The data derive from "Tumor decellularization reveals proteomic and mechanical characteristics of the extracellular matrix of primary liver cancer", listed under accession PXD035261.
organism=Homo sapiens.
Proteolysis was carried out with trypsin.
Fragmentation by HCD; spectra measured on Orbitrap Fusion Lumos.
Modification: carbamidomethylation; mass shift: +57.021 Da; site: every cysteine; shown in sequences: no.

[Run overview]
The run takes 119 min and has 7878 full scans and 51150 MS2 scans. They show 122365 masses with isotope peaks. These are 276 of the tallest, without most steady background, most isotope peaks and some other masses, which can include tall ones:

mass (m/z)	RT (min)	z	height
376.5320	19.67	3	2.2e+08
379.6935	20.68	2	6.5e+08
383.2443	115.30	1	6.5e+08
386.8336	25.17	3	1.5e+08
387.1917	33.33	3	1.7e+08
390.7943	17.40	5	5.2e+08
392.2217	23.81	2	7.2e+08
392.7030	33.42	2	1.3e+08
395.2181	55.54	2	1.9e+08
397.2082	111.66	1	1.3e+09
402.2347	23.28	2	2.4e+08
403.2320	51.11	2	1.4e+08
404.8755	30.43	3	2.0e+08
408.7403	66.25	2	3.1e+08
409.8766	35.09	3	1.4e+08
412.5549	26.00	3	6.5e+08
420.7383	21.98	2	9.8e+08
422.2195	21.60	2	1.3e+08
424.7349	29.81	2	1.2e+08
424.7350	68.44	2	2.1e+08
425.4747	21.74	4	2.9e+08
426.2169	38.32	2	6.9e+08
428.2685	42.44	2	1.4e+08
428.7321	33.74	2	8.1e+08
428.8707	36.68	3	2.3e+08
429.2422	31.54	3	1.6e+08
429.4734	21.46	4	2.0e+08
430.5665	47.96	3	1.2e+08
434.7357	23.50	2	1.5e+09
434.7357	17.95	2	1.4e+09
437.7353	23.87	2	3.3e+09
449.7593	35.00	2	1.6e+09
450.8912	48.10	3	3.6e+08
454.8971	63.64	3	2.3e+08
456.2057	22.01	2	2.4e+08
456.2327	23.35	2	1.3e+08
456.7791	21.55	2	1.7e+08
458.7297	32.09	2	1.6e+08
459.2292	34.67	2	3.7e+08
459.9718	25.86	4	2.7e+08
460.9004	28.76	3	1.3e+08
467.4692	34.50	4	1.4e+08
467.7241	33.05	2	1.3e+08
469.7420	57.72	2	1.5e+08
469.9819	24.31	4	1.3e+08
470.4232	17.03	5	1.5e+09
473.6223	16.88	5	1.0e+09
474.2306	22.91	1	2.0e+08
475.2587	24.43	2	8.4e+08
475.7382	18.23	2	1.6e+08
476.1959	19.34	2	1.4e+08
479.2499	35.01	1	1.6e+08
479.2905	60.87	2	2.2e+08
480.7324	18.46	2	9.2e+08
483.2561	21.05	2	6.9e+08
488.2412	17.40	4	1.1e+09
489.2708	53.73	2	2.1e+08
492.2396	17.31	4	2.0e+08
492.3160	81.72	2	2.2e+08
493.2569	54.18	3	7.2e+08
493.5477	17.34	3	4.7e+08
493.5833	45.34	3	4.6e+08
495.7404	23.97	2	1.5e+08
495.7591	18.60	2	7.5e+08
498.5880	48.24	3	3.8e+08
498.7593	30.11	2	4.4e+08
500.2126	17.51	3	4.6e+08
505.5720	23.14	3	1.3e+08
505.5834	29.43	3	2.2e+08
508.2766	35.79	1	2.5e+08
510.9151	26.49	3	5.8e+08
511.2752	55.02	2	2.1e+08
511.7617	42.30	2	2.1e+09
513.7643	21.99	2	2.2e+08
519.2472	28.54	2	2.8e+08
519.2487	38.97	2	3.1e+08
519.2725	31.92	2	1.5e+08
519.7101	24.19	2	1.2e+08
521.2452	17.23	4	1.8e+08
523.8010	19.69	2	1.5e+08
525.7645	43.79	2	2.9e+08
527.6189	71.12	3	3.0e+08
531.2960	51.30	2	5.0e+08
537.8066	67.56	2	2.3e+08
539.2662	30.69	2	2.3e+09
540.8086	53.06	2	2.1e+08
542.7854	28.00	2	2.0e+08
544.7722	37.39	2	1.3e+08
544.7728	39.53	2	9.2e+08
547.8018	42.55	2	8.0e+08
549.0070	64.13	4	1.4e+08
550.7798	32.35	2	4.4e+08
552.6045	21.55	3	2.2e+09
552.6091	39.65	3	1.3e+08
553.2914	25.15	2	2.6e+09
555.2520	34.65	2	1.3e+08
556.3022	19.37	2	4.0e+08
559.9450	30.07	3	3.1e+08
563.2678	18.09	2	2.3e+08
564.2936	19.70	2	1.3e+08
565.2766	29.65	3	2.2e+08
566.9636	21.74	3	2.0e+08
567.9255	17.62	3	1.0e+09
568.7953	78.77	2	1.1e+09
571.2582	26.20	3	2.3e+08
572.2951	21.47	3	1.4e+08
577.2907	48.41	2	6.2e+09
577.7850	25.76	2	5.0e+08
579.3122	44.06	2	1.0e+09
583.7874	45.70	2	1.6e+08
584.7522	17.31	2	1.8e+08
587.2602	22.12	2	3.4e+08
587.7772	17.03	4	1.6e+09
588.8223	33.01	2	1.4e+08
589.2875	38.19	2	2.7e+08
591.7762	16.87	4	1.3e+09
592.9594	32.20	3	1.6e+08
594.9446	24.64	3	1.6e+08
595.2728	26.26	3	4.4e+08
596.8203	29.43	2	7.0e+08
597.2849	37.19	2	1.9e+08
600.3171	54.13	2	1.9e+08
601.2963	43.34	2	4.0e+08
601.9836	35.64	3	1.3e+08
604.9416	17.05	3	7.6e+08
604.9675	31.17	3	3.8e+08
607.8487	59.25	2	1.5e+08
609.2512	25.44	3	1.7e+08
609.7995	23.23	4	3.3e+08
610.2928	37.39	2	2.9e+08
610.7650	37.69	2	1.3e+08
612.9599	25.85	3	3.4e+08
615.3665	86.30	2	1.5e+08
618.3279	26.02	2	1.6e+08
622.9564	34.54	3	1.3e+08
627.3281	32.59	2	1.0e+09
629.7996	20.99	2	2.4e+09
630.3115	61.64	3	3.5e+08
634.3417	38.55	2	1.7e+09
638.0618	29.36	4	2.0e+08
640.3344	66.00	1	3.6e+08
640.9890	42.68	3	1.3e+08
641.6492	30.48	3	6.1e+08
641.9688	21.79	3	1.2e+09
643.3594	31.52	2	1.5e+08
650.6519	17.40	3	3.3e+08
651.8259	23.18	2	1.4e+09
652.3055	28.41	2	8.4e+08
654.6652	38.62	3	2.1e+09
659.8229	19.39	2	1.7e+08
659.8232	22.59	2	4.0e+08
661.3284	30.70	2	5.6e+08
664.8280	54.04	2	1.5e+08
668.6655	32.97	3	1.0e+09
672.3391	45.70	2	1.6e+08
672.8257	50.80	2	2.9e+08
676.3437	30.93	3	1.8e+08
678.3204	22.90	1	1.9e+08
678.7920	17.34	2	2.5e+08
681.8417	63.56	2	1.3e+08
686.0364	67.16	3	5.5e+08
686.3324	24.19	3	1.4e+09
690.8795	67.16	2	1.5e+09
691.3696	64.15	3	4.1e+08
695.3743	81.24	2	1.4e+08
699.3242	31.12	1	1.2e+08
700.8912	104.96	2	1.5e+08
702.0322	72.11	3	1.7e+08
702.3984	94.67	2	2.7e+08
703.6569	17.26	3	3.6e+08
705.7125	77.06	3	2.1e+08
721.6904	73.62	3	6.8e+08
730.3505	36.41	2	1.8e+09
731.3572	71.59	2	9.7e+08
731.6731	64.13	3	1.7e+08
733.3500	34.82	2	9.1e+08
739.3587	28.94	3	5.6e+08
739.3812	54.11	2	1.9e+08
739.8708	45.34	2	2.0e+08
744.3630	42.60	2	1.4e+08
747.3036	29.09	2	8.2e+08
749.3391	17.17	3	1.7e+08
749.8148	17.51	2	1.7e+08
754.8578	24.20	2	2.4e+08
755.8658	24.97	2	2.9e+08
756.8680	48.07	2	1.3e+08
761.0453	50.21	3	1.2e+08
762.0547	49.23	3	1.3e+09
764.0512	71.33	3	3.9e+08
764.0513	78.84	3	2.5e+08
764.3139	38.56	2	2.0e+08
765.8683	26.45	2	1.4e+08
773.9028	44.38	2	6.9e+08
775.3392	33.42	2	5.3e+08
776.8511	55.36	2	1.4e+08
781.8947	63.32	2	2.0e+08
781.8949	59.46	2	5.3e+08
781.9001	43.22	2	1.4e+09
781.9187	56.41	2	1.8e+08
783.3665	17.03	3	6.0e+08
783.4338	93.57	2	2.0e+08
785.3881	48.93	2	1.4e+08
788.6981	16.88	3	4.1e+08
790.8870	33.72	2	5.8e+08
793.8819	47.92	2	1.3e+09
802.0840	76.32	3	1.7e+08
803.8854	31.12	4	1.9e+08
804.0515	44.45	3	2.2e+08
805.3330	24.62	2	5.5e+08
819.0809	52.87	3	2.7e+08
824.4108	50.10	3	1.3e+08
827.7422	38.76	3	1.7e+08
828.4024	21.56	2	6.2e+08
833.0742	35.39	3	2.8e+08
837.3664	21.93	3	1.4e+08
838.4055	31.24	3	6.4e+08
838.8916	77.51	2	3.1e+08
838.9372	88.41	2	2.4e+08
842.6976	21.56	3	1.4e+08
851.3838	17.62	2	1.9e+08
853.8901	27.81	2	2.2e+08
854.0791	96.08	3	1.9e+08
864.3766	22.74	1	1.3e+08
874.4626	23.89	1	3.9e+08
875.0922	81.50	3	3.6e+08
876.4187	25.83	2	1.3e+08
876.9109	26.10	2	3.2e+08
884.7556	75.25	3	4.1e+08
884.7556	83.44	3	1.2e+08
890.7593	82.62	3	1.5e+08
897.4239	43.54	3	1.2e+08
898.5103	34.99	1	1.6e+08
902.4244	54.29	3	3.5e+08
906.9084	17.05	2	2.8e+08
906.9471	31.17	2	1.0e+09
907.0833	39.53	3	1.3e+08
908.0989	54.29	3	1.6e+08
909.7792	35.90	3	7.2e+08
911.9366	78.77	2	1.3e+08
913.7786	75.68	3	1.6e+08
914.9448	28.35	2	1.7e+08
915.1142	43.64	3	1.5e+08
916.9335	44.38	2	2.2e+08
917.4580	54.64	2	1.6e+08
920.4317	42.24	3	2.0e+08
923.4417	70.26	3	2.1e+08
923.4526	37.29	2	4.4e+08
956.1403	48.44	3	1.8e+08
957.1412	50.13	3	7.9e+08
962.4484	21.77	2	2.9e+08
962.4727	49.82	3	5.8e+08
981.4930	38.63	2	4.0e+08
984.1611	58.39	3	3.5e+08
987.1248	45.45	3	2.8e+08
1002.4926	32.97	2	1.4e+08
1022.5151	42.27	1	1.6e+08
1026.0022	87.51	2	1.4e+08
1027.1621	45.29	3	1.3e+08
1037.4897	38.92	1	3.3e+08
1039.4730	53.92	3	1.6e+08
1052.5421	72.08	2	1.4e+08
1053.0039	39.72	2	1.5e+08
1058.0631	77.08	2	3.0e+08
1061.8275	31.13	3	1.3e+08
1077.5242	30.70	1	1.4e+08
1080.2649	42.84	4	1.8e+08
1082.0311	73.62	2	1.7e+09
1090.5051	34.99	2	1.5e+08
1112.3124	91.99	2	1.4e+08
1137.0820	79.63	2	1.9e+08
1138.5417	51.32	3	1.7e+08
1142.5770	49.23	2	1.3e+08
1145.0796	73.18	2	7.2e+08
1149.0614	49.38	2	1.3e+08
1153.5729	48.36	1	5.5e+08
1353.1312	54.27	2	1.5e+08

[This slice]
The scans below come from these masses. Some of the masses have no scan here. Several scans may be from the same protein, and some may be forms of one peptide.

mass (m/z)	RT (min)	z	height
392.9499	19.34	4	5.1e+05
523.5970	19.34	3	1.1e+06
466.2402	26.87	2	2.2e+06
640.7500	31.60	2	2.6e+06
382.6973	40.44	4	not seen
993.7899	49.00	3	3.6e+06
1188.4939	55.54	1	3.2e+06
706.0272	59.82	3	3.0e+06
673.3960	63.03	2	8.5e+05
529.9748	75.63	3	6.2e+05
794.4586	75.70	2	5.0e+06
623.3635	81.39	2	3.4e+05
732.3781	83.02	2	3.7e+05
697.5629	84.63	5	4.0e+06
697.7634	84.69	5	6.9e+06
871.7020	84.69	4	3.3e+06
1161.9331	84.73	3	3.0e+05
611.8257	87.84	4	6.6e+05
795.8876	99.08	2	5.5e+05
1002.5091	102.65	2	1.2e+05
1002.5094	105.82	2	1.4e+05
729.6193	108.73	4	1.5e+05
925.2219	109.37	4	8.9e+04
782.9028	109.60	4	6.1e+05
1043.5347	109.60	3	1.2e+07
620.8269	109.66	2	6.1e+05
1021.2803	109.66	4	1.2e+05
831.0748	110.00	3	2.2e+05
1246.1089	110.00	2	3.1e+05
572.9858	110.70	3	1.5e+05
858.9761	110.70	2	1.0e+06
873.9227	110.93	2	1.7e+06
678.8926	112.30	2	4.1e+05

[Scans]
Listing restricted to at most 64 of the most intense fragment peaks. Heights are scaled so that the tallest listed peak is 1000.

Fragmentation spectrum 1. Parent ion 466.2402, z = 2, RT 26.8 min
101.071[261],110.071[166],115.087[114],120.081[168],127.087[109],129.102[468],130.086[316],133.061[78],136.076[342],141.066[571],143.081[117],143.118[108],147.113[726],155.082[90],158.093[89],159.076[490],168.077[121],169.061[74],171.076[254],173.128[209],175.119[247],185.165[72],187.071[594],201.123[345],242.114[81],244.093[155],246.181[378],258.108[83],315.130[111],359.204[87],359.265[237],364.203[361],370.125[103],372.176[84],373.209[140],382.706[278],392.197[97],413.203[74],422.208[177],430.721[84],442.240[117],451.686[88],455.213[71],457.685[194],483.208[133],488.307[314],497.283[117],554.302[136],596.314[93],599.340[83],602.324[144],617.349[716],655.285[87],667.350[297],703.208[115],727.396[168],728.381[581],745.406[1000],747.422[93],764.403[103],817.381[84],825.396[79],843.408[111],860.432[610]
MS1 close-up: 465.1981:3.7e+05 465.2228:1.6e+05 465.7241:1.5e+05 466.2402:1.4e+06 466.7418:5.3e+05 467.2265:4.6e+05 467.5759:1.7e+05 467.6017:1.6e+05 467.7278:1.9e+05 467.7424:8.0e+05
Peak labels: 147.11 = y1; 246.18 = y2; 359.27 = y3; 488.31 = y4; 617.35 = y5; 745.41 = y6; 373.21 = y6^2+; 860.43 = y7; 430.72 = y7^2+; 187.07 = b2; 315.13 = b3; 129.10 = y1-H2O; 130.09 = y1-NH3; 599.34 = y5-H2O; 727.40 = y6-H2O; 728.38 = y6-NH3; 364.20 = y6-H2O^2+; 843.41 = y7-NH3; 422.21 = y7-NH3^2+; 169.06 = b2-H2O; 159.08 = a2; 244.09 = internal DQ; 258.11 = internal QE; 372.18 = internal EEL; 101.07 = immonium Q
Interpretation: ADQEELVK
Certainty: 99%
Protein: Collagen alpha-3(VI) chain (COL6A3, P12111)

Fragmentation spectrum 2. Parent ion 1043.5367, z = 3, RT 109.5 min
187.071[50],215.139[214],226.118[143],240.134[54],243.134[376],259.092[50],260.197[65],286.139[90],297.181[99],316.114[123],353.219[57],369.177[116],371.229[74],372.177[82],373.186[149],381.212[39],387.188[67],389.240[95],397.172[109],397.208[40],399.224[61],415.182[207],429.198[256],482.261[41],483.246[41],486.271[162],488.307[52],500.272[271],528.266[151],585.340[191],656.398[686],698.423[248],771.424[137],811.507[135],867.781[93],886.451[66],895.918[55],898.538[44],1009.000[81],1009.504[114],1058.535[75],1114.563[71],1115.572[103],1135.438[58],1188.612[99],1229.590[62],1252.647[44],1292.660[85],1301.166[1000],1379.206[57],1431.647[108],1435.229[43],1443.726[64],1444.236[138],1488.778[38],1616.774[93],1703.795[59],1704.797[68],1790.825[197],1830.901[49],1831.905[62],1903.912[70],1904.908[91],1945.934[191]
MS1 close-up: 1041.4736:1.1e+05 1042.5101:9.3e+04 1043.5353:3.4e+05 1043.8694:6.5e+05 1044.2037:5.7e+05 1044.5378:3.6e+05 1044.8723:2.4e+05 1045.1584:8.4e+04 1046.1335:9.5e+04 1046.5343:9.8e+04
Peak labels: 260.20 = y2; 389.24 = y3; 488.31 = y4; 656.40 = y6; 771.42 = y7; 886.45 = y8; 1114.56 = y10; 1229.59 = y11; 1431.65 = y13; 1616.77 = y15; 1703.80 = y16; 1790.83 = y17; 895.92 = y17^2+; 1903.91 = y18; 1009.00 = y19^2+; 1058.54 = y20^2+; 1188.61 = y22^2+; 1252.65 = y23^2+; 1301.17 = y24^2+; 1379.21 = y26^2+; 1443.73 = y27^2+; 243.13 = b2; 372.18 = b3; 429.20 = b4; 528.27 = b5; 371.23 = y3-H2O; 1292.66 = y24-NH3^2+; 215.14 = a2; 500.27 = a5; 187.07 = internal EG; 226.12 = internal PQ; 259.09 = internal EE; 286.14 = internal EGV; 316.11 = internal EEG; 373.19 = internal PQF; 397.21 = internal PAVE; 415.18 = internal EEGV; 486.27 = internal PQFL; 585.34 = internal PQFLV; 698.42 = internal PQFLVL; 1009.50 = y19^2+ isotope; 1444.24 = y27^2+ isotope; 1704.80 = y16 isotope; 1904.91 = y18 isotope
Interpretation: IEEGVPQFLVLISSGKSDDEVDDPAVELK
Certainty: 99%
Protein: Collagen alpha-3(VI) chain (COL6A3, P12111)

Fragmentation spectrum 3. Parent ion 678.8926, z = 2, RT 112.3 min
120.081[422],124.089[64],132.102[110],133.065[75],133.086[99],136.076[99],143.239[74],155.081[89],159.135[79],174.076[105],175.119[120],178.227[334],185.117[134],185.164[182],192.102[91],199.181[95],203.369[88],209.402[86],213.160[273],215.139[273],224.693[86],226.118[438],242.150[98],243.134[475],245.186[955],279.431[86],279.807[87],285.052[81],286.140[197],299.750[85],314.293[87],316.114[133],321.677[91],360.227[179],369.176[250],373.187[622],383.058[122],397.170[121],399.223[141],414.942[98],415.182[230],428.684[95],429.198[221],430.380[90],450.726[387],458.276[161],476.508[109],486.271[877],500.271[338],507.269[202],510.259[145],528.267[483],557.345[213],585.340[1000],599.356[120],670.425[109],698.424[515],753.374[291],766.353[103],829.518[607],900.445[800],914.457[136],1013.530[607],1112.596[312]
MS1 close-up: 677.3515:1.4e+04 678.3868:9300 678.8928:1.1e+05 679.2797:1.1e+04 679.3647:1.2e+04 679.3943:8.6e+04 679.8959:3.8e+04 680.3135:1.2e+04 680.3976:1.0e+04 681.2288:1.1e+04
Against scan 2, the neutral mass is about 1771.82 Da lighter. Recurring here: that scan's b2, b4 and b5.
Peak labels: 132.10 = y1; 245.19 = y2; 829.52 = y7; 243.13 = b2; 429.20 = b4; 528.27 = b5; 753.37 = b7; 900.45 = b8; 1013.53 = b9; 1112.60 = b10; 510.26 = b5-H2O; 215.14 = a2; 500.27 = a5; 286.14 = internal EGV; 316.11 = internal EEG; 360.23 = internal FLV; 373.19 = internal PQF; 415.18 = internal EEGV; 486.27 = internal PQFL; 585.34 = internal PQFLV; 698.42 = internal PQFLVL; 120.08 = immonium F
Interpretation: IEEGVPQFLVLI
Certainty: 99%
Protein: Collagen alpha-3(VI) chain (COL6A3, P12111)

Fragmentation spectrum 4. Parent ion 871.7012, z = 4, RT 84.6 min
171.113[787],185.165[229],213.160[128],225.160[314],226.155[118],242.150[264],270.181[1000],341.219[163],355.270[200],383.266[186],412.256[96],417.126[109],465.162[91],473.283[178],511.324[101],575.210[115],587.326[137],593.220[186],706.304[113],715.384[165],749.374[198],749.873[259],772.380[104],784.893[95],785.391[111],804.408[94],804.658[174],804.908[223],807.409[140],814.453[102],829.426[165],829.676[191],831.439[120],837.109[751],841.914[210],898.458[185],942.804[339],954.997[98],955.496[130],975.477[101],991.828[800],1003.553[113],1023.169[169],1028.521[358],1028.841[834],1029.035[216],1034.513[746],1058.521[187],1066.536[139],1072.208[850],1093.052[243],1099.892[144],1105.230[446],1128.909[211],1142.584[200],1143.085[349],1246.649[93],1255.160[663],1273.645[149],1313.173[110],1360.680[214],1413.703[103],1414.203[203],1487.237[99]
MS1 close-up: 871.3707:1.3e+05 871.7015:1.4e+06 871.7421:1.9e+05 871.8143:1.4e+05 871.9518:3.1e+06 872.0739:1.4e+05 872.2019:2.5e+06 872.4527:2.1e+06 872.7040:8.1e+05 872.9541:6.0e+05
Peak labels: 473.28 = y4; 587.33 = y5; 715.38 = y6; 814.45 = y7; 1058.52 = y9; 1273.65 = y11; 1360.68 = y12; 749.37 = y13^2+; 784.89 = y14^2+; 841.91 = y15^2+; 898.46 = y16^2+; 955.00 = y17^2+; 1093.05 = y19^2+; 1142.58 = y20^2+; 1255.16 = y22^2+; 837.11 = y22^3+; 1413.70 = y25^2+; 942.80 = y25^3+; 1487.24 = y26^2+; 991.83 = y26^3+; 1034.51 = y27^3+; 1072.21 = y28^3+; 804.41 = y28^4+; 1105.23 = y29^3+; 1128.91 = y30^3+; 171.11 = b2; 270.18 = b3; 383.27 = b4; 511.32 = b5; 975.48 = b9; 1246.65 = y22-NH3^2+; 355.27 = a4; 185.17 = internal VI-CO; 213.16 = internal VI; 226.16 = internal PK; 242.15 = internal IQ; 341.22 = internal VIQ; 412.26 = internal AVIQ; 465.16 = internal FSDD; 749.87 = y13^2+ isotope; 785.39 = y14^2+ isotope; 804.66 = y28^4+ isotope; 804.91 = y28^4+ 2nd isotope; 955.50 = y17^2+ isotope; 1143.09 = y20^2+ isotope; 1414.20 = y25^2+ isotope
Interpretation: VAVIQFSDDPKVEFLLNAHSSKDEVQNAVQR
Certainty: 99%
Protein: Collagen alpha-3(VI) chain (COL6A3, P12111)

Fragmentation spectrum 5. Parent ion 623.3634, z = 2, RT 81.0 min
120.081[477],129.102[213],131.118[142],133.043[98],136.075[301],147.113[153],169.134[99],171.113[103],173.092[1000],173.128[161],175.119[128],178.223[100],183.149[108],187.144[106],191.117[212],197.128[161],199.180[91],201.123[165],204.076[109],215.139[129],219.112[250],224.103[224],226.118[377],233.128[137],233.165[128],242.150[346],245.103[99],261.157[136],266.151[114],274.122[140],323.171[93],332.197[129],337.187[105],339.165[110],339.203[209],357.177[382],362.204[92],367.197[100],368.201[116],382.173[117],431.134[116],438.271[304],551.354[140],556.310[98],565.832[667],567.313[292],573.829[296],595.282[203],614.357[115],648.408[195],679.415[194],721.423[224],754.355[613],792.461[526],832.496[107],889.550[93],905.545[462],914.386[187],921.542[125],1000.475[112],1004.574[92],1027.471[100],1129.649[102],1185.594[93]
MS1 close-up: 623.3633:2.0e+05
Peak labels: 173.09 = y2; 357.18 = y4; 567.31 = y6; 1004.57 = y10; 242.15 = b2; 339.20 = b3; 438.27 = b4; 551.35 = b5; 679.42 = b6; 889.55 = b8; 339.17 = y4-H2O; 614.36 = prec-H2O^2+; 648.41 = internal PVLQPL
Interpretation: LQPVLQPLPSPG
Certainty: 99%
Protein: Collagen alpha-3(VI) chain (COL6A3, P12111)

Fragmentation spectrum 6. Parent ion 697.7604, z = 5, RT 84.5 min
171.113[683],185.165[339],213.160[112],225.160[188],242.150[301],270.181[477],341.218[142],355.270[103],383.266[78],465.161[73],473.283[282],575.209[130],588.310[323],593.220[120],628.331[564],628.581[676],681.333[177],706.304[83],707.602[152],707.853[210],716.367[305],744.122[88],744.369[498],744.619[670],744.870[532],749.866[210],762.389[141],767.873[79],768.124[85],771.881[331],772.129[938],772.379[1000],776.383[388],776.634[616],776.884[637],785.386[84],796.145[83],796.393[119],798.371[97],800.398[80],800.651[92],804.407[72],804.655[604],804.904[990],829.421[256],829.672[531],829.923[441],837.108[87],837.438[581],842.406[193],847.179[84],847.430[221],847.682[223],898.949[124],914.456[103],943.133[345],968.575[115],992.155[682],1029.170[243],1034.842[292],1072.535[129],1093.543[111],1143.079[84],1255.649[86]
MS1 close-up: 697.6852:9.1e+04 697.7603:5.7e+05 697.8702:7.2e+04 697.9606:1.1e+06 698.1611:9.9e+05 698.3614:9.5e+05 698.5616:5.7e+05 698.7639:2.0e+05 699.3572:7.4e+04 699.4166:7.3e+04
Against scan 4, this peptide measures about 0.99 Da heavier. Shared peaks include that scan's b2, b3, b4 and y4. Moved by the same mass, divided by the ion's charge: that scan's y5 to 588.31, y6 to 716.37, y13^2+ to 749.87, y14^2+ to 785.39, y15^2+ to 842.41.
Peak labels: 473.28 = y4; 588.31 = y5; 716.37 = y6; 681.33 = y12^2+; 749.87 = y13^2+; 785.39 = y14^2+; 842.41 = y15^2+; 898.95 = y16^2+; 1093.54 = y19^2+; 1143.08 = y20^2+; 762.39 = y20^3+; 1255.65 = y22^2+; 837.44 = y22^3+; 943.13 = y25^3+; 992.16 = y26^3+; 1034.84 = y27^3+; 171.11 = b2; 270.18 = b3; 383.27 = b4; 1072.54 = b10; 776.38 = y14-H2O^2+; 355.27 = a4; 341.22 = internal VIQ; 465.16 = internal FSDD; 776.88 = y14-H2O^2+ isotope
Interpretation: VAVIQFSDDPKVEFLLNAHSSKDEVQN(deam)AVQR
Certainty: 95%
Protein: Collagen alpha-3(VI) chain (COL6A3, P12111)

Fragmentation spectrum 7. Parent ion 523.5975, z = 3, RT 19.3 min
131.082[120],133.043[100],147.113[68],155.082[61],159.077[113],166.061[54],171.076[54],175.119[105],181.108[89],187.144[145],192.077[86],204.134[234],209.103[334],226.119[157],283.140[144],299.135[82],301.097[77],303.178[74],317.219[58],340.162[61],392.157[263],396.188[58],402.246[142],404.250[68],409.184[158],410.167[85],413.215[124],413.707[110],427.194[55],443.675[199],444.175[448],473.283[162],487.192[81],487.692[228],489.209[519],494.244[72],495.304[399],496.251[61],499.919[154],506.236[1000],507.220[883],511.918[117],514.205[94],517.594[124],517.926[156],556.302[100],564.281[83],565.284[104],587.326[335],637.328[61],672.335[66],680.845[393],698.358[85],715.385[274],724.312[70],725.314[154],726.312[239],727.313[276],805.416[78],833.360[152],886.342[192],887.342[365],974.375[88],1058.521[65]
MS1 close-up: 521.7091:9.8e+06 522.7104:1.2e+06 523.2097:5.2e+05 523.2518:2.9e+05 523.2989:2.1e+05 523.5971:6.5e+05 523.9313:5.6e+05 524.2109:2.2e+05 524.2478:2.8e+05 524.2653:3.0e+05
Against scan 4, the neutral mass is about 1915.01 Da lighter. Recurring here: scan 4's y4, y5, y6 and y9.
Peak labels: 175.12 = y1; 303.18 = y2; 402.25 = y3; 473.28 = y4; 587.33 = y5; 715.39 = y6; 1058.52 = y9; 637.33 = y11^2+; 680.85 = y12^2+; 499.92 = y13^3+; 209.10 = b2; 698.36 = y6-NH3; 672.34 = y12-NH3^2+; 181.11 = a2; 517.59 = prec-H2O^3+; 517.93 = prec-NH3^3+; 413.22 = internal VQNA
Interpretation: AHSSKDEVQNAVQR
Certainty: 99%
Protein: Collagen alpha-3(VI) chain (COL6A3, P12111)

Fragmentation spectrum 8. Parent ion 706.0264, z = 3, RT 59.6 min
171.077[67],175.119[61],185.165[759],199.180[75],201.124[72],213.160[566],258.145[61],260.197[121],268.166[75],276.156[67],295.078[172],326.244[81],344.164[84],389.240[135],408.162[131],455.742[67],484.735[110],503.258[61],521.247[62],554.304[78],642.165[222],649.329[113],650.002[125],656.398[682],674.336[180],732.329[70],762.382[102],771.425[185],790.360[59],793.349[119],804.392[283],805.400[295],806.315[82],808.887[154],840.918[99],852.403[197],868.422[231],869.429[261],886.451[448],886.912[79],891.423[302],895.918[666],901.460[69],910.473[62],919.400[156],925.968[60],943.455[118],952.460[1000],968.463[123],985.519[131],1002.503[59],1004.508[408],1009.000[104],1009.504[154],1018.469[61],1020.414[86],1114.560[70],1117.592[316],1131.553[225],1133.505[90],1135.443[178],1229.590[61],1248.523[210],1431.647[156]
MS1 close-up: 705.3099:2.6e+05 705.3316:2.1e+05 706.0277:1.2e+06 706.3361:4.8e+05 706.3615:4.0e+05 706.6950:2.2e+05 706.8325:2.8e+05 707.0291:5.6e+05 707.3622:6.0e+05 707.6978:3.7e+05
Against scan 2, the neutral mass is about 1012.53 Da lighter. Shared peaks include that scan's y6, y7, y8, y10, y11, y13, y17^2+ and y19^2+.
Peak labels: 260.20 = y2; 389.24 = y3; 656.40 = y6; 771.43 = y7; 886.45 = y8; 985.52 = y9; 1114.56 = y10; 1229.59 = y11; 1431.65 = y13; 808.89 = y15^2+; 852.40 = y16^2+; 895.92 = y17^2+; 952.46 = y18^2+; 1009.00 = y19^2+; 213.16 = b2; 326.24 = b3; 1002.50 = b10; 1131.55 = b11; 869.43 = y8-NH3; 886.91 = y17-H2O^2+; 943.46 = y18-H2O^2+; 185.17 = a2; 201.12 = internal IS; 268.17 = internal PAV; 1009.50 = y19^2+ isotope
Interpretation: VLISSGKSDDEVDDPAVELK
Certainty: 99%
Protein: Collagen alpha-3(VI) chain (COL6A3, P12111)

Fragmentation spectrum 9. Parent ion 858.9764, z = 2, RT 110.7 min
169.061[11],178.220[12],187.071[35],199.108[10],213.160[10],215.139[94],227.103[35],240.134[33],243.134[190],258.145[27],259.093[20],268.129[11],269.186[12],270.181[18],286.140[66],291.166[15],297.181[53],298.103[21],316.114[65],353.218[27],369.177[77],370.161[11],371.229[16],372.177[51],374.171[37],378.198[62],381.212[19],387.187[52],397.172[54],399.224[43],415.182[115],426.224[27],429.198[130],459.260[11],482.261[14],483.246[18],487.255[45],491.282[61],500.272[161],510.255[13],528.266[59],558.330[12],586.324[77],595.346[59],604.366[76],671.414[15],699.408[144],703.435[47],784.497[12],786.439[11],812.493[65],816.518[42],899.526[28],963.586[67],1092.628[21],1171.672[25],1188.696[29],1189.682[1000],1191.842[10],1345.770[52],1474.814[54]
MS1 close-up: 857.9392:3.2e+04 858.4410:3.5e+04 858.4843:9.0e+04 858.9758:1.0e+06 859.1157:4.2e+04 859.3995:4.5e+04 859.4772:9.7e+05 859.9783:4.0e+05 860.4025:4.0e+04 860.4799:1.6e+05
Relative to scan 3, the neutral mass is about 360.17 Da heavier. The peaks in common include scan 3's b2, b4 and b5. Moved by the same mass: scan 3's y7 to 1189.68 (y11 here).
Peak labels: 291.17 = y3; 378.20 = y4; 491.28 = y5; 604.37 = y6; 703.44 = y7; 816.52 = y8; 963.59 = y9; 1092.63 = y10; 1189.68 = y11; 595.35 = y11^2+; 1345.77 = y13; 1474.81 = y14; 243.13 = b2; 372.18 = b3; 429.20 = b4; 528.27 = b5; 1171.67 = y11-H2O; 510.26 = b5-H2O; 215.14 = a2; 500.27 = a5; 169.06 = internal EG-H2O; 187.07 = internal EG; 199.11 = internal PQ(deam)-CO; 213.16 = internal LV; 227.10 = internal PQ(deam); 259.09 = internal EE; 268.13 = internal EGV-H2O; 286.14 = internal EGV; 298.10 = internal EEG-H2O; 316.11 = internal EEG; 374.17 = internal PQ(deam)F; 415.18 = internal EEGV; 487.26 = internal PQ(deam)FL; 586.32 = internal PQ(deam)FLV; 699.41 = internal PQ(deam)FLVL
Interpretation: IEEGVPQ(deam)FLVLISSGK
Certainty: 99%
Protein: Collagen alpha-3(VI) chain (COL6A3, P12111)

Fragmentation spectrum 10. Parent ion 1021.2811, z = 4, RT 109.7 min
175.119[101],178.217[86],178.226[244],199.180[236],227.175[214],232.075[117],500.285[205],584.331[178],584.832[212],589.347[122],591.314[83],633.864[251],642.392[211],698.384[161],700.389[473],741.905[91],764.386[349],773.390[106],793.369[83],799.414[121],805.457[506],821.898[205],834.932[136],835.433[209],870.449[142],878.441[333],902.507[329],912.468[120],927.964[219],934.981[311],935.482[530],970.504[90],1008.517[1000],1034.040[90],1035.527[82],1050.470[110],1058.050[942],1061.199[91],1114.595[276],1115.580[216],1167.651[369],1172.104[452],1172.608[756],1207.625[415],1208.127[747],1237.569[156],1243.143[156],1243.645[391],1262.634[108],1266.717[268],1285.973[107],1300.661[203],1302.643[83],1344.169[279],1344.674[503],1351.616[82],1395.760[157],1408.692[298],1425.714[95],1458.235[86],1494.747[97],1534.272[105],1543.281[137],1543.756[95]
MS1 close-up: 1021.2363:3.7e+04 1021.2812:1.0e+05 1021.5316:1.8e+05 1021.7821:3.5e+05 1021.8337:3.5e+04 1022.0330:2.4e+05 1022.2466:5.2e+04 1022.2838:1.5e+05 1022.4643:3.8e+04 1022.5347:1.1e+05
Peak labels: 175.12 = y1; 700.39 = y6; 912.47 = y8; 764.39 = y14^2+; 821.90 = y15^2+; 878.44 = y16^2+; 934.98 = y17^2+; 1008.52 = y18^2+; 1058.05 = y19^2+; 1114.60 = y20^2+; 1172.10 = y21^2+; 1207.63 = y22^2+; 1243.14 = y23^2+; 1300.66 = y24^2+; 1344.17 = y25^2+; 1408.69 = y26^2+; 1285.97 = y36^3+; 227.18 = b2; 642.39 = b6; 805.46 = b7; 902.51 = b8; 500.29 = b9^2+; 1167.65 = b11; 584.33 = b11^2+; 1266.72 = b12; 633.86 = b12^2+; 1395.76 = b13; 698.38 = b13^2+; 741.91 = b14^2+; 799.41 = b15^2+; 834.93 = b16^2+; 870.45 = b17^2+; 927.96 = b18^2+; 1034.04 = b20^2+; 1458.24 = b28^2+; 199.18 = a2; 591.31 = internal PPPAVE; 584.83 = b11^2+ isotope; 835.43 = b16^2+ isotope; 935.48 = y17^2+ isotope; 1172.61 = y21^2+ isotope; 1208.13 = y22^2+ isotope; 1243.65 = y23^2+ isotope; 1344.67 = y25^2+ isotope
Interpretation: LLASTRYPPPAVESDAADIVFLIDSSEGVRPDGFAHIR
Certainty: 99%
Protein: Collagen alpha-3(VI) chain (COL6A3, P12111)

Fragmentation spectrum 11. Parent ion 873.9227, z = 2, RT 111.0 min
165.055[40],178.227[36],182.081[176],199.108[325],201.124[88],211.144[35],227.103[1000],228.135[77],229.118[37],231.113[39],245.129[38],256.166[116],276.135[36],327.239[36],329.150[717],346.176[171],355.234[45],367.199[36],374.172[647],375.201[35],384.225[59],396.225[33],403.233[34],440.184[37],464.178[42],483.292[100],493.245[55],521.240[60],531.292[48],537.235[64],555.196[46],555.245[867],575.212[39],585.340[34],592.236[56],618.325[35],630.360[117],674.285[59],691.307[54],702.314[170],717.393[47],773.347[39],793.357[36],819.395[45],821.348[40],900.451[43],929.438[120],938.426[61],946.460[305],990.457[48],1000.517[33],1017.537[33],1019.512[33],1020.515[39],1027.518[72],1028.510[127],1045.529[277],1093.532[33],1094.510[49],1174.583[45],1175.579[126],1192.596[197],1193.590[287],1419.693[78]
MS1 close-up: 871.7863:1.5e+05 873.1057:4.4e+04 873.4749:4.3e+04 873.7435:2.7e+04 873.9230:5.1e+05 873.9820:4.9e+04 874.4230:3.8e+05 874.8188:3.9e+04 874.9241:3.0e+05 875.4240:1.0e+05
Peak labels: 182.08 = y1; 329.15 = y2; 555.25 = y4; 702.31 = y5; 256.17 = b3; 355.23 = b4; 483.29 = b5; 630.36 = b6; 717.39 = b7; 946.46 = b9; 1045.53 = b10; 1192.60 = b11; 440.18 = y3-H2O; 537.24 = y4-H2O; 929.44 = b9-NH3; 1027.52 = b10-H2O; 1028.51 = b10-NH3; 1174.58 = b11-H2O; 1175.58 = b11-NH3; 327.24 = a4; 1017.54 = a10; 199.11 = internal PE-CO; 227.10 = internal PE; 228.14 = internal VQ; 245.13 = internal FP; 276.14 = internal QF; 374.17 = internal FPE; 375.20 = internal VQF; 384.23 = internal GVVQ; 464.18 = internal FSND; 521.24 = internal FPEF; 1193.59 = b11 isotope
Interpretation: VGVVQFSNDVFPEFY
Certainty: 99%
Protein: Collagen alpha-3(VI) chain (COL6A3, P12111)

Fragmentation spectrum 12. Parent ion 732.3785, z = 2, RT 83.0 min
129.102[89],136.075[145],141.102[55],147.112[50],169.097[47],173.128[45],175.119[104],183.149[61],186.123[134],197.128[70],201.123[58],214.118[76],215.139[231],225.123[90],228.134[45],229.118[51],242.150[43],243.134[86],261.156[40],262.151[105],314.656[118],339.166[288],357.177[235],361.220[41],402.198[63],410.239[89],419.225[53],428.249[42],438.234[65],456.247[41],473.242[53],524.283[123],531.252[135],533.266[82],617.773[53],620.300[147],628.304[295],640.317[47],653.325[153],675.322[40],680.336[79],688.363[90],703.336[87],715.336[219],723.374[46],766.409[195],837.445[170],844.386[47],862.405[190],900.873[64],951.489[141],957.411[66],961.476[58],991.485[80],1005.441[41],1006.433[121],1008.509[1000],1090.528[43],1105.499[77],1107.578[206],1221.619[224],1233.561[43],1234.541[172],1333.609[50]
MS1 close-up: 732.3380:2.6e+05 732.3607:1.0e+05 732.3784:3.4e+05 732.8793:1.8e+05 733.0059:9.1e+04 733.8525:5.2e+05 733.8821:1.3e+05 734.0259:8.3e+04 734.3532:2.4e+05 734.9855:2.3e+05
Peak labels: 175.12 = y1; 262.15 = y2; 361.22 = y3; 524.28 = y4; 653.33 = y5; 766.41 = y6; 837.45 = y7; 419.23 = y7^2+; 951.49 = y8; 1008.51 = y9; 1107.58 = y10; 1221.62 = y11; 243.13 = b2; 357.18 = b3; 456.25 = b4; 991.49 = y9-NH3; 225.12 = b2-H2O; 339.17 = b3-H2O; 438.23 = b4-H2O; 680.34 = b7-H2O; 215.14 = a2; 428.25 = a4; 723.37 = prec-H2O^2+; 186.12 = internal NV-CO; 214.12 = internal NV; 228.13 = internal IN; 136.08 = immonium Y
Interpretation: Q(deam)INVGNALEYVSR
Certainty: 99%
Protein: Collagen alpha-3(VI) chain (COL6A3, P12111)

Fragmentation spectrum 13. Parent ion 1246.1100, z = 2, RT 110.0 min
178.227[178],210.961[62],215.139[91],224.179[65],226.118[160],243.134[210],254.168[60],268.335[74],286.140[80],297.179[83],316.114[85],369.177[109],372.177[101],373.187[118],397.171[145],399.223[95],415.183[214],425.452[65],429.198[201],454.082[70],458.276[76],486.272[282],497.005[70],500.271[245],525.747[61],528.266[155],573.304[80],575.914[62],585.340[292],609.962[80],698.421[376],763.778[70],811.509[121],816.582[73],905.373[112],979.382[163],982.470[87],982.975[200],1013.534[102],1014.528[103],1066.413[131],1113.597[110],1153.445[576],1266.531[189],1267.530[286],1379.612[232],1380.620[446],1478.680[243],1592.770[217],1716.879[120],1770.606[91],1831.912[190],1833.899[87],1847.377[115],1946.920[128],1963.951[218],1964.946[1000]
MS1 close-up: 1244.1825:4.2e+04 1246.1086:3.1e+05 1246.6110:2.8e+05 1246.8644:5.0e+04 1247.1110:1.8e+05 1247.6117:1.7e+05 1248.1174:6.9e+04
Against scan 2, the neutral mass is about 637.38 Da lighter. The peaks in common include scan 2's b2, b3, b4 and b5. Moved by the same mass, divided by the ion's charge: that scan's y15 to 979.38 (y9 here), y16 to 1066.41 (y10 here), y17 to 1153.45 (y11 here), y18 to 1266.53 (y12 here), y24^2+ to 982.47 (y18^2+ here).
Peak labels: 979.38 = y9; 1066.41 = y10; 1153.45 = y11; 1266.53 = y12; 1379.61 = y13; 1478.68 = y14; 1963.95 = y18; 982.47 = y18^2+; 243.13 = b2; 372.18 = b3; 429.20 = b4; 528.27 = b5; 1013.53 = b9; 1946.92 = y18-NH3; 215.14 = a2; 500.27 = a5; 286.14 = internal EGV; 316.11 = internal EEG; 373.19 = internal PQF; 415.18 = internal EEGV; 486.27 = internal PQFL; 585.34 = internal PQFLV; 698.42 = internal PQFLVL; 982.98 = y18^2+ isotope; 1267.53 = y12 isotope
Interpretation: IEEGVPQFLVLISSGKSDDEVDD
Certainty: 90%
Protein: Collagen alpha-3(VI) chain (COL6A3, P12111)

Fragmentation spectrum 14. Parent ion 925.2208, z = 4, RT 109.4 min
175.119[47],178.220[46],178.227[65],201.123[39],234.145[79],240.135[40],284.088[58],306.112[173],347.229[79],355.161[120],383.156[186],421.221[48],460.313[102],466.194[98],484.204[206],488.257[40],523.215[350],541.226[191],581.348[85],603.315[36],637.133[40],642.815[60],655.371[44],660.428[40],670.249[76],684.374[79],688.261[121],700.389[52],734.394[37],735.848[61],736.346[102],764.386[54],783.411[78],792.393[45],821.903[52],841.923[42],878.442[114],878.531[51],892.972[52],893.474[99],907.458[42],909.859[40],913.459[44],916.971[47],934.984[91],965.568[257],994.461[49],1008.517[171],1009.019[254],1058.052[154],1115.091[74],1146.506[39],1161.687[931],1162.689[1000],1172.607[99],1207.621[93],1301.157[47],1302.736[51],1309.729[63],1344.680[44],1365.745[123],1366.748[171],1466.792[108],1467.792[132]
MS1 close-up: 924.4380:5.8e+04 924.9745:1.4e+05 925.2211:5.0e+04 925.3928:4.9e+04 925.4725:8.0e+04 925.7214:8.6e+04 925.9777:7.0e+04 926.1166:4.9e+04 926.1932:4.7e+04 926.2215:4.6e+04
Against scan 10, the neutral mass is about 384.24 Da lighter. Shared peaks include scan 10's y6, y14^2+, y15^2+, y16^2+, y17^2+, y18^2+, y19^2+ and y22^2+. Shifted by that mass, divided by the ion's charge: scan 10's b7 to 421.22 (b3 here), b11 to 783.41 (b7 here), b16^2+ to 642.82 (b12^2+ here), b18^2+ to 735.85 (b14^2+ here), b20^2+ to 841.92 (b16^2+ here).
Peak labels: 175.12 = y1; 700.39 = y6; 764.39 = y14^2+; 821.90 = y15^2+; 878.44 = y16^2+; 934.98 = y17^2+; 1008.52 = y18^2+; 1058.05 = y19^2+; 1207.62 = y22^2+; 421.22 = b3; 783.41 = b7; 642.82 = b12^2+; 735.85 = b14^2+; 792.39 = b15^2+; 841.92 = b16^2+; 736.35 = b14^2+ isotope; 1009.02 = y18^2+ isotope
Interpretation: TRYPPPAVESDAADIVFLIDSSEGVRPDGFAHIR
Certainty: 90%
Protein: Collagen alpha-3(VI) chain (COL6A3, P12111)

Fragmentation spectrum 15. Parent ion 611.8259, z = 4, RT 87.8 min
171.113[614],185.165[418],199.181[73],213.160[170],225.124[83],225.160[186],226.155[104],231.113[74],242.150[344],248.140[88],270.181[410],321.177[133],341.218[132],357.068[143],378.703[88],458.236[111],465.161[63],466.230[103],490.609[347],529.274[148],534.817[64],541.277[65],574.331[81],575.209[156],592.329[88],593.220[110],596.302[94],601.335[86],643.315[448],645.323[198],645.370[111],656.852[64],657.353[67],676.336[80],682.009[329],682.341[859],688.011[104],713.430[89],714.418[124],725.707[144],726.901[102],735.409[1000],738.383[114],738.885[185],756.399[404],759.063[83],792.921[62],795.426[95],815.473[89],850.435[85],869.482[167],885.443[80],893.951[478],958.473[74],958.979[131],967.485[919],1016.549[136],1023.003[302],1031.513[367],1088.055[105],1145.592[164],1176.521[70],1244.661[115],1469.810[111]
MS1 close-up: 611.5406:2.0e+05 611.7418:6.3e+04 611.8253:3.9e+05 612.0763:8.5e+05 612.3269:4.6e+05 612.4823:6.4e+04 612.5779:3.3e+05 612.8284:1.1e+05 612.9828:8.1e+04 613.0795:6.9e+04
Compared with scan 4, the neutral mass is about 1039.50 Da lighter. The peaks in common include scan 4's b2 and b3. Shifted by that mass, divided by the ion's charge: scan 4's y12 to 321.18 (y3 here), y16^2+ to 378.70 (y7^2+ here), y22^2+ to 735.41 (y13^2+ here), y22^3+ to 490.61 (y13^3+ here), y25^2+ to 893.95 (y16^2+ here).
Peak labels: 321.18 = y3; 458.24 = y4; 529.27 = y5; 643.32 = y6; 756.40 = y7; 378.70 = y7^2+; 869.48 = y8; 1016.55 = y9; 1145.59 = y10; 1244.66 = y11; 1469.81 = y13; 735.41 = y13^2+; 490.61 = y13^3+; 792.92 = y14^2+; 850.44 = y15^2+; 893.95 = y16^2+; 596.30 = y16^3+; 967.49 = y17^2+; 645.32 = y17^3+; 1031.51 = y18^2+; 688.01 = y18^3+; 1088.06 = y19^2+; 725.71 = y19^3+; 171.11 = b2; 270.18 = b3; 738.38 = y7-H2O; 726.90 = y13-NH3^2+; 885.44 = y16-NH3^2+; 958.47 = y17-H2O^2+; 958.98 = y17-NH3^2+; 1023.00 = y18-NH3^2+; 185.17 = internal VI-CO; 213.16 = internal VI; 226.16 = internal PK; 242.15 = internal IQ; 341.22 = internal VIQ; 465.16 = internal FSDD; 601.34 = internal PKVEF; 714.42 = internal PKVEFL
Interpretation: VAVIQFSDDPKVEFLLNAHSSK
Certainty: 99%
Protein: Collagen alpha-3(VI) chain (COL6A3, P12111)

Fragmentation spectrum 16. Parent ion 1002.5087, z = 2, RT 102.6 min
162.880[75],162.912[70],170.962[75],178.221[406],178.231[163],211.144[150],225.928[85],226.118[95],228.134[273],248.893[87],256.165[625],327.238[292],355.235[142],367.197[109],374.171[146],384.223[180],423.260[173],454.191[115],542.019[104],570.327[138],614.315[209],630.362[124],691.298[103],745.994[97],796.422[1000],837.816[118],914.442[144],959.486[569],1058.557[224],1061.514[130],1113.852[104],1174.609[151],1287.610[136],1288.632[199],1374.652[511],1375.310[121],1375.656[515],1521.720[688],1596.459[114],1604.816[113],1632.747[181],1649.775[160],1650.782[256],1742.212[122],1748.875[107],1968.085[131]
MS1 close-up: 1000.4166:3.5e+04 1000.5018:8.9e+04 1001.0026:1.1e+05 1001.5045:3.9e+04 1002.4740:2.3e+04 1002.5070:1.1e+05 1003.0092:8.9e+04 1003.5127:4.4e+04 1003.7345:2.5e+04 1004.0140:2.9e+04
Peak labels: nothing assigned
Interpretation: no confident match

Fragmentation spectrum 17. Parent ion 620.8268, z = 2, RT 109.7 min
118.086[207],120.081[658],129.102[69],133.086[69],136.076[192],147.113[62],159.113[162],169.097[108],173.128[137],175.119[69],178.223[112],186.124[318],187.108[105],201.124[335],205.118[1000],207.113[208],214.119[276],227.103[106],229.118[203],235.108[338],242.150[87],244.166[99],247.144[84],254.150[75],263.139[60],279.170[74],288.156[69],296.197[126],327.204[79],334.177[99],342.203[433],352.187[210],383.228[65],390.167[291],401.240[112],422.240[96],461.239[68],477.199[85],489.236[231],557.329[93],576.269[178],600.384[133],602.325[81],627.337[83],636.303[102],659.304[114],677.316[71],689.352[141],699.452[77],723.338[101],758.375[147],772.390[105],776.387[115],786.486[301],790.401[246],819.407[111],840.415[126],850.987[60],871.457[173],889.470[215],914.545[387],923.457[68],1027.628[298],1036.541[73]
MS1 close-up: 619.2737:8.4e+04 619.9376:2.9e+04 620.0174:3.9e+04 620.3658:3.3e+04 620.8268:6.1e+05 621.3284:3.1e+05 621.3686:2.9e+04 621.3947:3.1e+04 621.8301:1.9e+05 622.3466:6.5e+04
Peak labels: 118.09 = y1; 205.12 = y2; 352.19 = y3; 840.42 = y7; 201.12 = b2; 401.24 = b4; 627.34 = b6; 790.40 = b7; 889.47 = b8; 1036.54 = b9; 187.11 = y2-H2O; 334.18 = y3-H2O; 296.20 = b3-H2O; 383.23 = b4-H2O; 772.39 = b7-H2O; 871.46 = b8-H2O; 173.13 = a2; 288.16 = internal SLS; 390.17 = internal PEY; 477.20 = internal SPEY; 489.24 = internal PEYV; 636.30 = internal PEYVF; 723.34 = internal PEYVFS; 120.08 = immonium F; 136.08 = immonium Y
Interpretation: ISLSPEYVFSV
Certainty: 99%
Protein: Collagen alpha-3(VI) chain (COL6A3, P12111)

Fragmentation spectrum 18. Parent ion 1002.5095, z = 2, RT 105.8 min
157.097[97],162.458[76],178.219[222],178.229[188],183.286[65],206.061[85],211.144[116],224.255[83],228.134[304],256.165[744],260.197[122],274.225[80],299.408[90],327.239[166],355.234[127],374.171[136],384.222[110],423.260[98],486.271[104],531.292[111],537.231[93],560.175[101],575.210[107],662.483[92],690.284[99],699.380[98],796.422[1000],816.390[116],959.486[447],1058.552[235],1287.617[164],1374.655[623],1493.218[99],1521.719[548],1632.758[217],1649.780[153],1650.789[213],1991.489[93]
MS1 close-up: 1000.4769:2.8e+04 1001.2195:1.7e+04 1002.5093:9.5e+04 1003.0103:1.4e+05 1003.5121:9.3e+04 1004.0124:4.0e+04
Peak labels: nothing assigned
Interpretation: none found

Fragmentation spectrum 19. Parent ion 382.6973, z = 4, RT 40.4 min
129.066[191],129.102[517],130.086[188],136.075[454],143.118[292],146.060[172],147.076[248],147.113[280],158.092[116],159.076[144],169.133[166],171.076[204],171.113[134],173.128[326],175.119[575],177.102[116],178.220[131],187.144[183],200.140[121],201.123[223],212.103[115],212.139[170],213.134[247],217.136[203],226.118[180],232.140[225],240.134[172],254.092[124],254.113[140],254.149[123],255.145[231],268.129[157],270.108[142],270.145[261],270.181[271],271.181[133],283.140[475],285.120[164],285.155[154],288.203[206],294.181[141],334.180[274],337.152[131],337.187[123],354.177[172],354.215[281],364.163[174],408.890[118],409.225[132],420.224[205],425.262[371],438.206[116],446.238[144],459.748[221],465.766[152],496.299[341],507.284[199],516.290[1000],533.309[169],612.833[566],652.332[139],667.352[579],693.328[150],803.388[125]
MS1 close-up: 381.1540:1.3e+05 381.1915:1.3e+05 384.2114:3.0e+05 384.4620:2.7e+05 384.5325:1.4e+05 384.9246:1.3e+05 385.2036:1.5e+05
Peak labels: 175.12 = y1; 288.20 = y2; 425.26 = y3; 213.13 = y3^2+; 496.30 = y4; 612.83 = y11^2+; 408.89 = y11^3+; 158.09 = y1-NH3; 147.08 = a2; 409.23 = y11^3+ isotope
Interpretation: SSEGVRPDGFAHIR
Certainty: 80%
Runners-up: something unlisted (prob. 20%)
Protein: Collagen alpha-3(VI) chain (COL6A3, P12111), if the peptide is right

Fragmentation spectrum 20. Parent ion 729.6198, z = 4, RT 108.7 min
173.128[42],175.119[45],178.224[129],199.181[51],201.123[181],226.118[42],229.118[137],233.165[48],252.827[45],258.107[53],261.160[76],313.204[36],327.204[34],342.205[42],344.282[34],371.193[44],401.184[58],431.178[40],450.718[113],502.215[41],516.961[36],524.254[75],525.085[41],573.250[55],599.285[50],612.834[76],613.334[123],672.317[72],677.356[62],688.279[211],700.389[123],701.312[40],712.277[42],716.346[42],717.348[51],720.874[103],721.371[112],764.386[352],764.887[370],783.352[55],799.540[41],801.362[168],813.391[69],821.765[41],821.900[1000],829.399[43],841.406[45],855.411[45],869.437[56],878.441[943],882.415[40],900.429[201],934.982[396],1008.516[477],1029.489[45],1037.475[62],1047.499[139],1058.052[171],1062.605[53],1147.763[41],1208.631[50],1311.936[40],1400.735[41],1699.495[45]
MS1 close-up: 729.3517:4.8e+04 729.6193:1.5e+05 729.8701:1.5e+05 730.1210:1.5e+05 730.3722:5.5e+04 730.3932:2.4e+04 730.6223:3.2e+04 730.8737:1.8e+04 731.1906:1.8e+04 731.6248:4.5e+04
Against scan 14, this peptide measures about 782.40 Da lighter. The peaks in common include scan 14's y1, y6, y14^2+, y15^2+, y16^2+, y17^2+, y18^2+ and y19^2+.
Peak labels: 175.12 = y1; 700.39 = y6; 612.83 = y11^2+; 677.36 = y12^2+; 720.87 = y13^2+; 764.39 = y14^2+; 821.90 = y15^2+; 878.44 = y16^2+; 934.98 = y17^2+; 1008.52 = y18^2+; 1058.05 = y19^2+; 229.12 = b2; 431.18 = b4; 502.22 = b5; 573.25 = b6; 688.28 = b7; 801.36 = b8; 900.43 = b9; 1047.50 = b10; 813.39 = y15-NH3^2+; 869.44 = y16-H2O^2+; 783.35 = b8-H2O; 882.42 = b9-H2O; 1029.49 = b10-H2O; 201.12 = a2; 233.17 = internal FL-CO; 258.11 = internal DAA; 261.16 = internal FL; 342.21 = internal LID; 371.19 = internal AADI; 721.37 = y13^2+ isotope; 764.89 = y14^2+ isotope
Interpretation: VESDAADIVFLIDSSEGVRPDGFAHIR
Certainty: 99%
Protein: Collagen alpha-3(VI) chain (COL6A3, P12111)

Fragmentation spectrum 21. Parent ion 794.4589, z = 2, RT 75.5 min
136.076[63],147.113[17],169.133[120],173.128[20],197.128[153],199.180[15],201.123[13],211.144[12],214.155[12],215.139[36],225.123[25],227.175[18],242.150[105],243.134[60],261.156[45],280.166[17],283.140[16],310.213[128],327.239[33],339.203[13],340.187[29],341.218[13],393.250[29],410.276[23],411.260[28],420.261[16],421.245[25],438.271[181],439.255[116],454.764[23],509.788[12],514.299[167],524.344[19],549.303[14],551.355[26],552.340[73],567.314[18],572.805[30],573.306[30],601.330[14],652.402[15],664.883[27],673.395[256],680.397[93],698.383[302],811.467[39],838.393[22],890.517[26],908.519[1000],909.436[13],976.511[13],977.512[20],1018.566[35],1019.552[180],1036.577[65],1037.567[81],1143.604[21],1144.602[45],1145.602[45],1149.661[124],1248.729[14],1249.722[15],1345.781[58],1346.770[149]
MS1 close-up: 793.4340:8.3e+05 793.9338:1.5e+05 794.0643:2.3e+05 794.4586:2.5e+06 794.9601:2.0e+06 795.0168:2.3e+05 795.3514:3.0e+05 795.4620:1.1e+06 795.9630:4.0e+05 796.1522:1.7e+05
Peak labels: 147.11 = y1; 261.16 = y3; 514.30 = y6; 601.33 = y7; 698.38 = y8; 811.47 = y9; 908.52 = y10; 454.76 = y10^2+; 1036.58 = y11; 1149.66 = y12; 1248.73 = y13; 1345.78 = y14; 673.40 = y14^2+; 243.13 = b2; 340.19 = b3; 439.26 = b4; 552.34 = b5; 680.40 = b6; 890.52 = y10-H2O; 1018.57 = y11-H2O; 1019.55 = y11-NH3; 509.79 = y11-H2O^2+; 664.88 = y14-NH3^2+; 225.12 = b2-H2O; 421.25 = b4-H2O; 215.14 = a2; 411.26 = a4; 524.34 = a5; 652.40 = a6; 169.13 = internal PV-CO; 197.13 = internal PV; 211.14 = internal PL; 214.16 = internal LQ-CO; 242.15 = internal LQ; 310.21 = internal PVL; 339.20 = internal LQP; 341.22 = internal VLQ; 438.27 = internal PVLQ; 549.30 = internal PLPSPG; 1249.72 = y13 isotope
Interpretation: LQ(deam)PVLQPLPSPGVGGK
Certainty: 98%
Protein: Collagen alpha-3(VI) chain (COL6A3, P12111)

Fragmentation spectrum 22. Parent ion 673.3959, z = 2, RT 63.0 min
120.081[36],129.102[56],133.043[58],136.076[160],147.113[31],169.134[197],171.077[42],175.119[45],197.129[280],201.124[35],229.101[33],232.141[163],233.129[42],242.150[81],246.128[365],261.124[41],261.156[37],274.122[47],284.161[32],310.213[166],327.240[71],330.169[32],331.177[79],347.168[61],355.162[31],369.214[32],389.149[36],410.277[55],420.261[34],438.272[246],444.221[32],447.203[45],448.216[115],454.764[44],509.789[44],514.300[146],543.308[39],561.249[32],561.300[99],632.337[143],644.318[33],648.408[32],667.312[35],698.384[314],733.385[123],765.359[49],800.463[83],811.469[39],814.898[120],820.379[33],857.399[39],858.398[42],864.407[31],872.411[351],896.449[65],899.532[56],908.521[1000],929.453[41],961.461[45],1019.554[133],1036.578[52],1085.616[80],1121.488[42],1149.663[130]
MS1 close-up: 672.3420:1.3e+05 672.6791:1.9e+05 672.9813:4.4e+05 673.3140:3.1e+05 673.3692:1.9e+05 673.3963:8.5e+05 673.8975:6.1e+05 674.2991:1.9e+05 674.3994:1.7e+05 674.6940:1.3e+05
Against scan 21, this peptide measures about 242.13 Da lighter. The peaks in common include scan 21's y3, y6, y8, y9, y10, y10^2+, y11 and y12. Moved by the same mass: that scan's b4 to 197.13 (b2 here), b5 to 310.21 (b3 here), b6 to 438.27 (b4 here).
Peak labels: 147.11 = y1; 261.16 = y3; 514.30 = y6; 698.38 = y8; 811.47 = y9; 908.52 = y10; 454.76 = y10^2+; 1036.58 = y11; 1149.66 = y12; 197.13 = b2; 310.21 = b3; 438.27 = b4; 648.41 = b6; 129.10 = y1-H2O; 1019.55 = y11-NH3; 509.79 = y11-H2O^2+; 420.26 = b4-H2O; 169.13 = a2; 410.28 = a4; 242.15 = internal LQ
Interpretation: PVLQPLPSPGVGGK
Certainty: 99%
Protein: Collagen alpha-3(VI) chain (COL6A3, P12111)

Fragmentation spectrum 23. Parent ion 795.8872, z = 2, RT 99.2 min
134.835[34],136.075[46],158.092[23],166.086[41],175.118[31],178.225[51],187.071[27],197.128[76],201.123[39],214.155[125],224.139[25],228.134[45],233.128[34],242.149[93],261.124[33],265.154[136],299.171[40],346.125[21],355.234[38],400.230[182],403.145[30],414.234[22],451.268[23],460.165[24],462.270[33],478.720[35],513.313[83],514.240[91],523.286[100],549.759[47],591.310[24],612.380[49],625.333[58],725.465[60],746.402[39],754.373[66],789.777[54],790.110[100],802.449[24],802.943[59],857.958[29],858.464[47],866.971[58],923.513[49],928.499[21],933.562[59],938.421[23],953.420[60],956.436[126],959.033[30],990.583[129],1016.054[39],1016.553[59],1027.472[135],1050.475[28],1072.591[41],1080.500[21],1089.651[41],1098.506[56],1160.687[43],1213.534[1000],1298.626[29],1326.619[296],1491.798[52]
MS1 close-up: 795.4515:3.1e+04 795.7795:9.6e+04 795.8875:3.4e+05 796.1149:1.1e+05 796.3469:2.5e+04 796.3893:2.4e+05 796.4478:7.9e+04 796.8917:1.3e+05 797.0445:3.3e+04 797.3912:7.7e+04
Peak labels: 166.09 = y1; 265.15 = y2; 261.12 = b2; 625.33 = b6; 754.37 = b7; 956.44 = b9; 1027.47 = b10; 1098.51 = b11; 1213.53 = b12; 1326.62 = b13; 938.42 = b9-H2O; 1080.50 = b11-H2O; 233.13 = a2; 1298.63 = a13; 187.07 = internal DA; 403.15 = internal ESDA; 462.27 = internal PPPAV; 591.31 = internal PPPAVE; 136.08 = immonium Y
Interpretation: YPPPAVESDAADIVF
Certainty: 90%
Runners-up: PYPPAVESDAADIVF (prob. 5%)
Protein: Collagen alpha-3(VI) chain (COL6A3, P12111)

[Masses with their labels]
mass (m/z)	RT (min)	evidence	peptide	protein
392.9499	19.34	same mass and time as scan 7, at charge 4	AHSSKDEVQNAVQR	COL6A3
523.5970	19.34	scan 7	AHSSKDEVQNAVQR	COL6A3
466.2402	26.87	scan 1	ADQEELVK	COL6A3
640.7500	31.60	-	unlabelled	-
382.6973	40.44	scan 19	SSEGVRPDGFAHIR (uncertain)	COL6A3, if the peptide is right
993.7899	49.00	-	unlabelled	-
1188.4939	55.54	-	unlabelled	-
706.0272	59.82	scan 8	VLISSGKSDDEVDDPAVELK	COL6A3
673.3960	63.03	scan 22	PVLQPLPSPGVGGK	COL6A3
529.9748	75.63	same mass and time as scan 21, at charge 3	LQ(deam)PVLQPLPSPGVGGK	COL6A3
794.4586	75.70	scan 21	LQ(deam)PVLQPLPSPGVGGK	COL6A3
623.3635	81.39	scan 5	LQPVLQPLPSPG	COL6A3
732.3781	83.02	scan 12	Q(deam)INVGNALEYVSR	COL6A3
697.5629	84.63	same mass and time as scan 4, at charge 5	VAVIQFSDDPKVEFLLNAHSSKDEVQNAVQR	COL6A3
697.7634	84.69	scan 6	VAVIQFSDDPKVEFLLNAHSSKDEVQN(deam)AVQR	COL6A3
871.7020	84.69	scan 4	VAVIQFSDDPKVEFLLNAHSSKDEVQNAVQR	COL6A3
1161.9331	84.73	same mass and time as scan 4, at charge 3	VAVIQFSDDPKVEFLLNAHSSKDEVQNAVQR	COL6A3
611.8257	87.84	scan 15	VAVIQFSDDPKVEFLLNAHSSK	COL6A3
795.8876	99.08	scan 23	YPPPAVESDAADIVF	COL6A3
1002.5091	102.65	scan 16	unlabelled	-
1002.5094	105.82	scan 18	unlabelled	-
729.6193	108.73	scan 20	VESDAADIVFLIDSSEGVRPDGFAHIR	COL6A3
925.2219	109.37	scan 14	TRYPPPAVESDAADIVFLIDSSEGVRPDGFAHIR	COL6A3
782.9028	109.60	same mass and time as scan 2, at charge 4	IEEGVPQFLVLISSGKSDDEVDDPAVELK	COL6A3
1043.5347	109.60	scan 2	IEEGVPQFLVLISSGKSDDEVDDPAVELK	COL6A3
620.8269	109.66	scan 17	ISLSPEYVFSV	COL6A3
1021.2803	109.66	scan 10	LLASTRYPPPAVESDAADIVFLIDSSEGVRPDGFAHIR	COL6A3
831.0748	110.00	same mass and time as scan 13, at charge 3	IEEGVPQFLVLISSGKSDDEVDD	COL6A3
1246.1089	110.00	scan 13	IEEGVPQFLVLISSGKSDDEVDD	COL6A3
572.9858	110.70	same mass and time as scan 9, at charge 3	IEEGVPQ(deam)FLVLISSGK	COL6A3
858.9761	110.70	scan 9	IEEGVPQ(deam)FLVLISSGK	COL6A3
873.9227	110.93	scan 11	VGVVQFSNDVFPEFY	COL6A3
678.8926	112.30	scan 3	IEEGVPQFLVLI	COL6A3

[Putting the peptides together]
- Scans 1, 2, 3, 4, 5, 6, 7, 8, 9, 10, 11, 12, 13, 14, 15, 17, 20, 21, 22 and 23: 19 peptides of Collagen alpha-3(VI) chain (COL6A3, P12111). These scans cover residues 1216-1231, 1271-1301, 1309-1321, 1332-1360, 1373-1391, 1419-1456 and 1475-1489 of its 3177 residues. Scan 19 may belong here too.